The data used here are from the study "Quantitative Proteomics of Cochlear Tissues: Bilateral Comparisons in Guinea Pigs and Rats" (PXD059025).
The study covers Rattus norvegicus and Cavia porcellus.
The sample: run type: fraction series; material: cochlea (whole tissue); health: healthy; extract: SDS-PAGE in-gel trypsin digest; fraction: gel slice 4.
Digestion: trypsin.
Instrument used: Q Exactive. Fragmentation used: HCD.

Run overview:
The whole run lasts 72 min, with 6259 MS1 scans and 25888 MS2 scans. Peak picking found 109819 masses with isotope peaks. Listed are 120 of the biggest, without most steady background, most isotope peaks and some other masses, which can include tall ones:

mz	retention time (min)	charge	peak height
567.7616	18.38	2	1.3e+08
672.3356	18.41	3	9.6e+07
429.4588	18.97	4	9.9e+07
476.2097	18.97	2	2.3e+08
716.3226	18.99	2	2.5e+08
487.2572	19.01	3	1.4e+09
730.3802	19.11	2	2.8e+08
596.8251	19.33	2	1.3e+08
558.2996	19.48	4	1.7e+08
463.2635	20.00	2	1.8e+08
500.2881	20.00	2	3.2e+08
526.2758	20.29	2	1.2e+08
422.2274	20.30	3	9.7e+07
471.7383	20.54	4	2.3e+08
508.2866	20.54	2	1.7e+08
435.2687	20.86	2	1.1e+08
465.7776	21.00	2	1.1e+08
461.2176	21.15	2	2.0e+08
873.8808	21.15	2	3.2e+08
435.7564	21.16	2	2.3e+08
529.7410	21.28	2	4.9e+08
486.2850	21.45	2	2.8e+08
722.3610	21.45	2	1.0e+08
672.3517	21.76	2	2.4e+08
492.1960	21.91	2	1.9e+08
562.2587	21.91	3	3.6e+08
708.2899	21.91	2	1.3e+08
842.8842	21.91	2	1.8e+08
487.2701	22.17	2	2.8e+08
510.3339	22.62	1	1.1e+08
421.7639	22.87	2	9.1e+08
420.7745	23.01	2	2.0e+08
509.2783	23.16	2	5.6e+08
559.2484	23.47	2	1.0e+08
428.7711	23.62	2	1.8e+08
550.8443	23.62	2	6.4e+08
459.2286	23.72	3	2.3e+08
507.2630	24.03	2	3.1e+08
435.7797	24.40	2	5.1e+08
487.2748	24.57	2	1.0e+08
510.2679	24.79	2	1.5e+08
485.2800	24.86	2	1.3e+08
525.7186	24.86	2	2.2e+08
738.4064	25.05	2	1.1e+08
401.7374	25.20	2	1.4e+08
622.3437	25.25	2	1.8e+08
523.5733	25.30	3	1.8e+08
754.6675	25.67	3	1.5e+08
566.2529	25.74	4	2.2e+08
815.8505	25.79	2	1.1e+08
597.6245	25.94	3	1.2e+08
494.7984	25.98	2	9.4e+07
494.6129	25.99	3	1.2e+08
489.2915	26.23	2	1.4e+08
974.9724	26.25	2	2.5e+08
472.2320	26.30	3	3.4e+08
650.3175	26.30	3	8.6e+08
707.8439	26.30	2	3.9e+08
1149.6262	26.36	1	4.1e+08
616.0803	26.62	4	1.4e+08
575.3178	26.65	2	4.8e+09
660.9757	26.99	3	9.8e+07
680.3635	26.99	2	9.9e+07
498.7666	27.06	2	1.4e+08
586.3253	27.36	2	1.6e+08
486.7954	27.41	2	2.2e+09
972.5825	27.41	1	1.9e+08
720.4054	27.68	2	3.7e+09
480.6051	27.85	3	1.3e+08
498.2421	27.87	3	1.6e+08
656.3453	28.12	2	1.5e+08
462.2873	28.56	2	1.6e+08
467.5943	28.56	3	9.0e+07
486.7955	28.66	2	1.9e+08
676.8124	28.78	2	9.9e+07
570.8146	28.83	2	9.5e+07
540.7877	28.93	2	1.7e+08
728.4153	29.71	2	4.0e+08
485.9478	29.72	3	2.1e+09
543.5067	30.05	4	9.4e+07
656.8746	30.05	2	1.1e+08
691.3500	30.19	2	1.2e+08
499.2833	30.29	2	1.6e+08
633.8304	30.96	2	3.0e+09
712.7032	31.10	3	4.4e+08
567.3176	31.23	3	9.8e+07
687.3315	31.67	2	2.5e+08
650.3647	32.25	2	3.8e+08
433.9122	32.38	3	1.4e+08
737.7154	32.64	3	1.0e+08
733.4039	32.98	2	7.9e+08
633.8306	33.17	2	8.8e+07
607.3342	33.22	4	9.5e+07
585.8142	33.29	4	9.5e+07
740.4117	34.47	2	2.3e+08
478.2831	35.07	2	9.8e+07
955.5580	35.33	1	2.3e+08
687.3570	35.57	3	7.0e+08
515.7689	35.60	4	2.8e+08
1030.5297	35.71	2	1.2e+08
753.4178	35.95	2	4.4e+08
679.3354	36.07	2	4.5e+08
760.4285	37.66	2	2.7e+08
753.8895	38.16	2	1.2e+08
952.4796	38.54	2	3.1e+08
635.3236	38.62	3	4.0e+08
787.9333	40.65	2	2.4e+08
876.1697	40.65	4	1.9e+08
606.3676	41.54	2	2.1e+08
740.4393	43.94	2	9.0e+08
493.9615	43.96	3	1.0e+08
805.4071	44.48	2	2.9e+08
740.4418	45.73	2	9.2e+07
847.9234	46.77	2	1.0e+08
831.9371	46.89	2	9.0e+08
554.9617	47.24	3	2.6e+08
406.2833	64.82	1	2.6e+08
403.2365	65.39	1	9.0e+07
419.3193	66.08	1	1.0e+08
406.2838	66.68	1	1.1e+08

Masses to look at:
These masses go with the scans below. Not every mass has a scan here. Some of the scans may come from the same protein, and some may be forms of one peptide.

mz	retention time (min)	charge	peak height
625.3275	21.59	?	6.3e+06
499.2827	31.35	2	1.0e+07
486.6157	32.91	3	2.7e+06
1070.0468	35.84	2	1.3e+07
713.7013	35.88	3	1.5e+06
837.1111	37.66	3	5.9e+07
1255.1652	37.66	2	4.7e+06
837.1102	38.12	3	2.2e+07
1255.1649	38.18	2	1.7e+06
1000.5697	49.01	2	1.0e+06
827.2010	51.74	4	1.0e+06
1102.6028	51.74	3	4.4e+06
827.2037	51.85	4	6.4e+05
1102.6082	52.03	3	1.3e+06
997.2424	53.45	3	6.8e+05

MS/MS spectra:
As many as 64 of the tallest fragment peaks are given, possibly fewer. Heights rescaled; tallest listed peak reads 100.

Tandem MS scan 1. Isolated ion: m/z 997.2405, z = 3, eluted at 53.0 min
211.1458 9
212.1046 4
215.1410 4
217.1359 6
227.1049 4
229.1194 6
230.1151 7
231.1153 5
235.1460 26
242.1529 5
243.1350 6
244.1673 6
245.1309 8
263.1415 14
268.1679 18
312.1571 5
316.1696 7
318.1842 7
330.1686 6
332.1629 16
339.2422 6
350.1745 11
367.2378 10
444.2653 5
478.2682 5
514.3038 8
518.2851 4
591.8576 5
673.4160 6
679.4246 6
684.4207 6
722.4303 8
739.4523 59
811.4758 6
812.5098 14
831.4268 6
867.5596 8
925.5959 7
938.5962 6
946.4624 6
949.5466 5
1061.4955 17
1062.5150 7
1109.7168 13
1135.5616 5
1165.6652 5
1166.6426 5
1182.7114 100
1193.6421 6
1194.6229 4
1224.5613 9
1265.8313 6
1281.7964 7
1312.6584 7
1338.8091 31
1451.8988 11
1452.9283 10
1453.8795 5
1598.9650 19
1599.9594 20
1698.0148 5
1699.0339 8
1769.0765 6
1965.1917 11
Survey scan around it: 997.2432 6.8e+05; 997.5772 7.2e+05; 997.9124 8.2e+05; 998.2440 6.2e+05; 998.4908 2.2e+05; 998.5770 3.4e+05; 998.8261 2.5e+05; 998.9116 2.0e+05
Best match: YVSLEGFTQPVAVFLGVPFAKPPLGSLR
Estimated confidence: 0.90
Marked peaks: y11 1182.7114, y7 739.4523, y13 1338.8091, a2 235.1460, y15 iso1 1599.9594, y15 1598.9650, int. PVA 268.1679, b3-H2O 332.1629, b2 263.1415, b3 350.1745, y19 1965.1917, y14 1451.8988, int. PVAV 367.2378, int. PL 211.1458, y7-NH3 722.4303, y8 867.5596, b2-H2O 245.1309, int. PFA 316.1696, int. TQ 230.1151, y12 1281.7964, int. AVF 318.1842, int. LE 243.1350, y9 938.5962, int. SLE 330.1686, y17 1769.0765, y11++ 591.8576, int. PFAK 444.2653, int. SLE-H2O 312.1571, y11-NH3 1165.6652, y16 1698.0148, int. LE-CO 215.1410, int. TQ-H2O 212.1046

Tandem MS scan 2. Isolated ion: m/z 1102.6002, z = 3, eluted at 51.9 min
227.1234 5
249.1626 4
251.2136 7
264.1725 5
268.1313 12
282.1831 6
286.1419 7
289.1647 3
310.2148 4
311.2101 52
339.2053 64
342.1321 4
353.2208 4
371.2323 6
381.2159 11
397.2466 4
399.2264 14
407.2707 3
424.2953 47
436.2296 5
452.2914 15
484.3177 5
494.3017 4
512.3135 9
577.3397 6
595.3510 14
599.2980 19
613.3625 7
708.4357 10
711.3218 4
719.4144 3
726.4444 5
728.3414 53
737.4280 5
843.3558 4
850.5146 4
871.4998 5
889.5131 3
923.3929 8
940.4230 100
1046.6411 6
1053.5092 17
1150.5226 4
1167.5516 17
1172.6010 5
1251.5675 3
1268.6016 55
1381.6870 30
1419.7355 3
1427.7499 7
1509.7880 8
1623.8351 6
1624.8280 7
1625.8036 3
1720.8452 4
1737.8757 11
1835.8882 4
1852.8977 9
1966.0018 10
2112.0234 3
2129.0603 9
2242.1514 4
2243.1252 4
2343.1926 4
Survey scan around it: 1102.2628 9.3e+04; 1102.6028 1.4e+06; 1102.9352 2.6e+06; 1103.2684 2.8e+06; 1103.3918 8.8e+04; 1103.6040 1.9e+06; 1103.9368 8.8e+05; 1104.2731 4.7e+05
Best match: LPAGLPTSLLTLYLDNNKITNIPDEYFNR
Estimated confidence: 0.99
Marked peaks: y7 940.4230, b4 339.2053, y10 1268.6016, y5 728.3414, a4 311.2101, a5 424.2953, y11 1381.6870, y4 599.2980, y9 1167.5516, y8 1053.5092, b5 452.2914, int. LPTS 399.2264, int. PTS-H2O 268.1313, y14 1737.8757, y16 1966.0018, y17 2129.0603, y15 1852.8977, int. PTSLL 512.3135, y7-NH3 923.3929, y12 1509.7880, y13 iso1 1624.8280, int. PTSLLT 613.3625, int. PTS 286.1419, y24++ 1427.7499, y13 1623.8351, b11-H2O 1046.6411, b3 282.1831, b3-H2O 264.1725, y3 436.2296, b8 737.4280, b9 850.5146, y14-NH3 1720.8452, y19 2343.1926, y15-NH3 1835.8882, int. PDE 342.1321, y9-NH3 1150.5226, y5-NH3 711.3218, y18 2242.1514, y17-NH3 2112.0234, y10-NH3 1251.5675, y2 289.1647, b8-H2O 719.4144

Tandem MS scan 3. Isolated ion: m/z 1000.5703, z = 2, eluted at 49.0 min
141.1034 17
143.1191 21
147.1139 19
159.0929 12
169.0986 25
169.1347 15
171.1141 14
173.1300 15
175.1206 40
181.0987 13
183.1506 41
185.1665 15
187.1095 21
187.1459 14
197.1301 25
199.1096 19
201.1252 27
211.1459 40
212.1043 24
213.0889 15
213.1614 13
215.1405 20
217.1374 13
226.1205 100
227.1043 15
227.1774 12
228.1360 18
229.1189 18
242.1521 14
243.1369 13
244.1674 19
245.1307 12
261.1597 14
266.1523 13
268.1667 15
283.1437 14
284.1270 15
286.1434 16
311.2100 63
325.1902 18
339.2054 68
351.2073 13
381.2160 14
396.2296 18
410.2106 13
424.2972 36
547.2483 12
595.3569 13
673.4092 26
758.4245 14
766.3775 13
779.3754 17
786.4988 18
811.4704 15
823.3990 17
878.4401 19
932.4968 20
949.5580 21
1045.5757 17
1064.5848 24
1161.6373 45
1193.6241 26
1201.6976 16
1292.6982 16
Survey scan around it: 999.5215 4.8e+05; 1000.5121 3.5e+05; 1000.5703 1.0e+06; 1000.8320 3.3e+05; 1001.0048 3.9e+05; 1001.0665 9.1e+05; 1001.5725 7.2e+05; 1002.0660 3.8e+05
Best match: LPAGLPTSLLTLYLD(+57.02)NNK
Estimated confidence: 0.25
Next best: (+57.02)-LPAGLPTSLLTLYLDNNK (prob. 0.15)
These differ only in where the modification sits.
Marked peaks (best match): b4 339.2054, a4 311.2100, a2 183.1506, b2 211.1459, y1 147.1139, y6 823.3990, y2 261.1597, y4 547.2483

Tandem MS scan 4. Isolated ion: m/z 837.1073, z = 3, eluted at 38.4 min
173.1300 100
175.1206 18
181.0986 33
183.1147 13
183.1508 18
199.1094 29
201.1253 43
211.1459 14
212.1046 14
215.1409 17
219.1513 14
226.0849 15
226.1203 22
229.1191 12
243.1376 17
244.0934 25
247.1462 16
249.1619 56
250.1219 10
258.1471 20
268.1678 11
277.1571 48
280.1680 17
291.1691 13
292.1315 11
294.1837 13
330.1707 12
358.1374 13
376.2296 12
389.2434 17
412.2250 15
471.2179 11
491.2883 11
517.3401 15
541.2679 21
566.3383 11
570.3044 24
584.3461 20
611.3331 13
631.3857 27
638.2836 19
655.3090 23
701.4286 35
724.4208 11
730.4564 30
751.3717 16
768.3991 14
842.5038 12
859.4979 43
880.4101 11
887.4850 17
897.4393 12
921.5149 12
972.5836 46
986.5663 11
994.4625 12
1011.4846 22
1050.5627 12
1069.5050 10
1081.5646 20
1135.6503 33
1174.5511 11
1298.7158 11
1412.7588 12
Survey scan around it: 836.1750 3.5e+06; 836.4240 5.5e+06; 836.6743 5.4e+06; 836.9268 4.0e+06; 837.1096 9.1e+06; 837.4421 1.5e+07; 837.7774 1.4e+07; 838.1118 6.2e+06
Best match: SIPTVNENLENYYLEVNKLEK
Estimated confidence: 0.99
Marked peaks: a2 173.1300, y8 972.5836, b2 201.1253, y7 859.4979, y9 1135.6503, y6 730.4564, y5 631.3857, int. PTVNEN 655.3090, int. PTVNE 541.2679, y2-H2O 258.1471, b3-H2O 280.1680, y3 389.2434, int. PTVN 412.2250, y4 517.3401, b2-H2O 183.1147, int. NEN 358.1374, y11 1412.7588, y10 1298.7158

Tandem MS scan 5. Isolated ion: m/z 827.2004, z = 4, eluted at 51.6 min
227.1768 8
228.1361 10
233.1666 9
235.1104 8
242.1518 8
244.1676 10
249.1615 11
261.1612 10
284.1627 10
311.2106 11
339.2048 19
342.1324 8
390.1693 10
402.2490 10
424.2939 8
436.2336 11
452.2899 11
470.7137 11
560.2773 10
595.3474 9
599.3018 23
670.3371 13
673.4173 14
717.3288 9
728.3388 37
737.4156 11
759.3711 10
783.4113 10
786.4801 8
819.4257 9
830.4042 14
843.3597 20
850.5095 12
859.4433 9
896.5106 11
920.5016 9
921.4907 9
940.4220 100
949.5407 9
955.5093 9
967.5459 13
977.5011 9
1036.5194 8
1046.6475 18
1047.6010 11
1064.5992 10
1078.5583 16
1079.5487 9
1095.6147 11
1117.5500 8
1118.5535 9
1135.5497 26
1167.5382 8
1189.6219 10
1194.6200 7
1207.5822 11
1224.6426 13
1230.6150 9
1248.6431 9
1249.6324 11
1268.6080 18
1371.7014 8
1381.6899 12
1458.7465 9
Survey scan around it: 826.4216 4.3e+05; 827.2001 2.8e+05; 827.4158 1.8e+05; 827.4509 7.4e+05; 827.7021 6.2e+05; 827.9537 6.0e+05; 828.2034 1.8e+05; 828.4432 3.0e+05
Same neutral mass as scan 2, in a different charge state and at about the same time. The peaks in common include that scan's b9, y3, y4, y5, y7, y9, y10 and y11.
Best match: LPAGLPTSLLTLYLDNNKITNIPDEYFNR
Estimated confidence: 0.90
Marked peaks: y7 940.4220, y5 728.3388, y4 599.3018, y6 843.3597, b4 339.2048, b11-H2O 1046.6475, y10 1268.6080, b9 850.5095, y11 1381.6899, y7++ 470.7137, y3 436.2336, b8 737.4156, b5 452.2899, a4 311.2106, y20+++ 819.4257, a5 424.2939, int. PDE 342.1324, y9 1167.5382, int. AGL 242.1518

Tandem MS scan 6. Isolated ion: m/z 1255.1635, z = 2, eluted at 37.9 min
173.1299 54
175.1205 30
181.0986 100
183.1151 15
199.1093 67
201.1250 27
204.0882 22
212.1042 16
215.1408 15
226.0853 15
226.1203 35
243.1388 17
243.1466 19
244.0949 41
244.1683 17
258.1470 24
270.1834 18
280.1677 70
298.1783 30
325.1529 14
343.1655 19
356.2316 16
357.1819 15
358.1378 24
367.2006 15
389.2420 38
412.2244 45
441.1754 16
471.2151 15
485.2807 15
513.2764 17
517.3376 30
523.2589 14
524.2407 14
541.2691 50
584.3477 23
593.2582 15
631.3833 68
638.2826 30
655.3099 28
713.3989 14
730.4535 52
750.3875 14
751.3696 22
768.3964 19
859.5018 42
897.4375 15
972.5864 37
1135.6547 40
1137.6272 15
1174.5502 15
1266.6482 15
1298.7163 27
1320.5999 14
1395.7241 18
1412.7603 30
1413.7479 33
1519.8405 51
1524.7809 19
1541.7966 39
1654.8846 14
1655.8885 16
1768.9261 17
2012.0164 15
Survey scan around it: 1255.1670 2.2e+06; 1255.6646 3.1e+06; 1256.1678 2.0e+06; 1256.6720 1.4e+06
Same neutral mass as scan 4, in a different charge state and at about the same time. The peaks in common include scan 4's y4, y5, y6, y7, y8, y9, y10 and y11.
Best match: SIPTVNENLENYYLEVNKLEK
Estimated confidence: 0.99
Marked peaks: int. PT-H2O 181.0986, b3-H2O 280.1677, y5 631.3833, int. PT 199.1093, a2 173.1299, y6 730.4535, int. PTVNE 541.2691, int. PTVN 412.2244, y7 859.5018, int. NE 244.0949, y9 1135.6547, y12 1541.7966, y3 389.2420, y8 972.5864, y4 517.3376, y11 1412.7603, b3 298.1783, int. PTVNEN 655.3099, y10 1298.7163, b2 201.1250, int. NEN 358.1378, y2-H2O 258.1470, int. VNE 343.1655, y12-NH3 1524.7809, int. NK 243.1466, y11-NH3 1395.7241, a3 270.1834, y14 1768.9261, int. NKL 356.2316, y13 iso1 1655.8885, y16 2012.0164, b2-H2O 183.1151, int. NE-H2O 226.0853, int. ENL 357.1819, y13 1654.8846, int. VNE-H2O 325.1529

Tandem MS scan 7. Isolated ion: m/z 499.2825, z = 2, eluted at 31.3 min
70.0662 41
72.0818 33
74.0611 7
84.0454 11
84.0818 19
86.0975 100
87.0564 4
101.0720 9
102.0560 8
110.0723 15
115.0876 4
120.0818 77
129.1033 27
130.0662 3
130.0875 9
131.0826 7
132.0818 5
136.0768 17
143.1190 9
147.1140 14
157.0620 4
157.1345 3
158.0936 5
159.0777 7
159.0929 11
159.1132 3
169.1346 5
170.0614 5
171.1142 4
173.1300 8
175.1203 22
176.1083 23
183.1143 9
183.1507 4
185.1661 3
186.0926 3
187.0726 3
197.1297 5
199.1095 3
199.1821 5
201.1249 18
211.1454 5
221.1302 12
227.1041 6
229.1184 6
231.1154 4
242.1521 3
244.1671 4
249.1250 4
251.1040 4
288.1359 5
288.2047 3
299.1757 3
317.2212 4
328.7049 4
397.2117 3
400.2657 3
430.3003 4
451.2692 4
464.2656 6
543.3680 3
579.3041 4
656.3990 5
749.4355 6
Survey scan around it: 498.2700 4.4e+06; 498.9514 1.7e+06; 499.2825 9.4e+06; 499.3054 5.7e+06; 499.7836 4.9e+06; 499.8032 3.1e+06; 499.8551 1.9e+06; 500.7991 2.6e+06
Best match: FTGLQYLR
Estimated confidence: 0.95
Marked peaks: imm. L/I 86.0975, imm. F 120.0818, y1 175.1203, imm. Y 136.0768, a2 221.1302, imm. Q-NH3 84.0454, imm. Q 101.0720, imm. T 74.0611, y6 749.4355, y1-NH3 158.0936, b3-H2O 288.1359, b2-H2O 231.1154, y3 451.2692, b2 249.1250, int. GLQ 299.1757, y2 288.2047

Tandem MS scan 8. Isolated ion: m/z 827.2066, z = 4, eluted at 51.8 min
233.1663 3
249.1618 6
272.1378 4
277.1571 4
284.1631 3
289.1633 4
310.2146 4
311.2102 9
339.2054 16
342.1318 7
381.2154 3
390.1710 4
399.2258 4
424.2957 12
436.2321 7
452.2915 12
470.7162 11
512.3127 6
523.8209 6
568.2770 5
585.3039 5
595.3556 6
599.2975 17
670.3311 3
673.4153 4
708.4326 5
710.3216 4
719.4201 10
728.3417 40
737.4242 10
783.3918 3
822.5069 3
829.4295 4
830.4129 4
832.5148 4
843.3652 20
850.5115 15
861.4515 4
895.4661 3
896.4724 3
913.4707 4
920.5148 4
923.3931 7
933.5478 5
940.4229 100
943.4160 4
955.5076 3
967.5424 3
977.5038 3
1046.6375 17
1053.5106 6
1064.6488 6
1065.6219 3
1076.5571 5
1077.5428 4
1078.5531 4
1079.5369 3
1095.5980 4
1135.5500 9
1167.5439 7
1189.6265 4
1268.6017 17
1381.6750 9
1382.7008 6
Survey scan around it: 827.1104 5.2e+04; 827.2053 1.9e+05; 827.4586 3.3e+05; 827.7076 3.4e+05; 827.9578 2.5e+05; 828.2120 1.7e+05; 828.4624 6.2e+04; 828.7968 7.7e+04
The same neutral mass as scan 2, at another charge and at about the same time. Shared peaks include scan 2's y3, y4, y5, y7, y8, y9, y10 and y11.
Best match: LPAGLPTSLLTLYLDNNKITNIPDEYFNR
Estimated confidence: 0.99
Marked peaks: y7 940.4229, y5 728.3417, y6 843.3652, y4 599.2975, y10 1268.6017, b11-H2O 1046.6375, b4 339.2054, b9 850.5115, a5 424.2957, b5 452.2915, y7++ 470.7162, b8 737.4242, b8-H2O 719.4201, a4 311.2102, y11 1381.6750, y9 1167.5439, y7-NH3 923.3931, int. PDE 342.1318, y3 436.2321, y8 1053.5106, int. LY-CO 249.1618, b11 1064.6488, int. PTSLL 512.3127, y2 289.1633, int. LPTS 399.2258, y2-NH3 272.1378, int. LY 277.1571, y5-H2O 710.3216

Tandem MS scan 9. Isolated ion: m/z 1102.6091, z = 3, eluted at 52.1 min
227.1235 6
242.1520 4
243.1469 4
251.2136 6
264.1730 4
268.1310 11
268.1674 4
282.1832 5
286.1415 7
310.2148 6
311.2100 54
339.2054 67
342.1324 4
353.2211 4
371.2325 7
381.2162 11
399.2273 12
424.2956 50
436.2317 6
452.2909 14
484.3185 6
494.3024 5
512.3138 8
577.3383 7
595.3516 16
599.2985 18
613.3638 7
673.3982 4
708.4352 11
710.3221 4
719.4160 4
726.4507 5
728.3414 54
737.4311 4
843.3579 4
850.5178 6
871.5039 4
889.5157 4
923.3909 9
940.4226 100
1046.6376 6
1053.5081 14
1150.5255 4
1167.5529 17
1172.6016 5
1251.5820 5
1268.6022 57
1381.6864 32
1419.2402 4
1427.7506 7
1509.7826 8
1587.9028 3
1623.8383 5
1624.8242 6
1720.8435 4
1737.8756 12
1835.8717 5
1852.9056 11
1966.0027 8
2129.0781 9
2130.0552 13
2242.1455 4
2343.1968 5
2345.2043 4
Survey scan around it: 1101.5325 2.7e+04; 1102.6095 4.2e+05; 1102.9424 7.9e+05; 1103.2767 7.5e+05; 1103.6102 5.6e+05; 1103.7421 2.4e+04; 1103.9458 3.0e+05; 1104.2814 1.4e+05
The same neutral mass as scan 8, in a different charge state and at about the same time. The peaks in common include that scan's y3, y4, y5, y7, y8, y9, y10 and y11.
Best match: LPAGLPTSLLTLYLDNNKITNIPDEYFNR
Estimated confidence: 0.90
Marked peaks: y7 940.4226, b4 339.2054, y10 1268.6022, a4 311.2100, y5 728.3414, a5 424.2956, y11 1381.6864, y4 599.2985, y9 1167.5529, b5 452.2909, y8 1053.5081, y14 1737.8756, int. LPTS 399.2273, int. PTS-H2O 268.1310, y15 1852.9056, y7-NH3 923.3909, int. PTSLL 512.3138, y16 1966.0027, y12 1509.7826, int. PTSLLT 613.3638, y24++ 1427.7506, int. PTS 286.1415, b9 850.5178, b11-H2O 1046.6376, y3 436.2317, y10-NH3 1251.5820, y13 1623.8383, b3 282.1832, y15-NH3 1835.8717, y19 2343.1968, y9-NH3 1150.5255, b3-H2O 264.1730, int. PDE 342.1324, y18 2242.1455, y5-H2O 710.3221, b8 737.4311, int. GLP 268.1674, int. AGL 242.1520, y24-NH3++ 1419.2402, int. NK 243.1469, b8-H2O 719.4160, y14-NH3 1720.8435

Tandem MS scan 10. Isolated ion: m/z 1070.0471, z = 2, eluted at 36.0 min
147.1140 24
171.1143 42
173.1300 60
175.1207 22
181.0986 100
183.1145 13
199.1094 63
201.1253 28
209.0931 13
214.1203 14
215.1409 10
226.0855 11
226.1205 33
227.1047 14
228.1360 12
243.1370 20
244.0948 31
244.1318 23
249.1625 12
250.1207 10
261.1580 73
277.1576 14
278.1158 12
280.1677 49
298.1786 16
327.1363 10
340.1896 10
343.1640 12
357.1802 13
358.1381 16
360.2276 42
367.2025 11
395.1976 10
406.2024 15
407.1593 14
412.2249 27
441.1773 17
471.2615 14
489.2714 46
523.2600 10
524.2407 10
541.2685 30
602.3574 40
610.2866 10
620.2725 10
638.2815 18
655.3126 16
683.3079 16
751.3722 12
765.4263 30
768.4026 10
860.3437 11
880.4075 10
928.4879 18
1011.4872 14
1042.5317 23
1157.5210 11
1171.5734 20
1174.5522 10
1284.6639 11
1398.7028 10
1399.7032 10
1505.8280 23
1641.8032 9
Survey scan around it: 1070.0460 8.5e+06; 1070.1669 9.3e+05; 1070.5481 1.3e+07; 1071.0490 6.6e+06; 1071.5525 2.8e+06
Relative to scan 4, the neutral mass is about 370.22 Da lighter. Recurring here: scan 4's b2. Moved by the same mass: scan 4's y4 to 147.1140 (y1 here), y5 to 261.1580 (y2 here), y6 to 360.2276 (y3 here), y7 to 489.2714 (y4 here), y8 to 602.3574 (y5 here).
Best match: SIPTVNENLENYYLEVNK
Estimated confidence: 0.98
Marked peaks: int. PT-H2O 181.0986, y2 261.1580, int. PT 199.1094, a2 173.1300, b3-H2O 280.1677, y4 489.2714, y3 360.2276, int. PT-CO 171.1143, y5 602.3574, int. NE 244.0948, int. PTVNE 541.2685, y6 765.4263, b2 201.1253, int. PTVN 412.2249, y1 147.1140, y2-NH3 244.1318, y8 1042.5317, y9 1171.5734, int. LE 243.1370, y7 928.4879, b3 298.1786, int. NEN 358.1381, int. PTVNEN 655.3126, int. YLE 406.2024, int. ENY 407.1593, int. YL 277.1576, int. VN 214.1203, y4-H2O 471.2615, b2-H2O 183.1145, int. ENL 357.1802, int. NL 228.1360, int. YL-CO 249.1625, int. VNE 343.1640, int. NY 278.1158, int. NE-H2O 226.0855, y10 1284.6639, y11 iso1 1399.7032, int. YY 327.1363, int. NY-CO 250.1207, int. LE-CO 215.1409, y11 1398.7028, y13 1641.8032

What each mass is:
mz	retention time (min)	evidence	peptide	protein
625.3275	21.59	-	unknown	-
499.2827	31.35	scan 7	FTGLQYLR	Lum
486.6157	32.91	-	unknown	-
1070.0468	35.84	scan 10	SIPTVNENLENYYLEVNK	Lum
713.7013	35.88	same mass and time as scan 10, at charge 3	SIPTVNENLENYYLEVNK	Lum
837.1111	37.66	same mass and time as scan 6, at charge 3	SIPTVNENLENYYLEVNKLEK	Lum
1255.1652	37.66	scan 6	SIPTVNENLENYYLEVNKLEK	Lum
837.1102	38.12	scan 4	SIPTVNENLENYYLEVNKLEK	Lum
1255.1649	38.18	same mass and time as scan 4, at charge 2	SIPTVNENLENYYLEVNKLEK	Lum
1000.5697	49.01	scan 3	LPAGLPTSLLTLYLD(+57.02)NNK (only a guess)	Lum, if the peptide is right
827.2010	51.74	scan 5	LPAGLPTSLLTLYLDNNKITNIPDEYFNR	Lum
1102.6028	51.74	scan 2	LPAGLPTSLLTLYLDNNKITNIPDEYFNR	Lum
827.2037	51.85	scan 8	LPAGLPTSLLTLYLDNNKITNIPDEYFNR	Lum
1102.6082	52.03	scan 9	LPAGLPTSLLTLYLDNNKITNIPDEYFNR	Lum
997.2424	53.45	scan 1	YVSLEGFTQPVAVFLGVPFAKPPLGSLR	Ces1c (or a close relative)

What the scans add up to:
- Scans 2, 4, 5, 6, 7, 8, 9 and 10: 4 peptides of Lumican (Lum, P51886). These scans cover residues 199-235 and 268-288 of its 338 residues. Scan 3 may belong here too.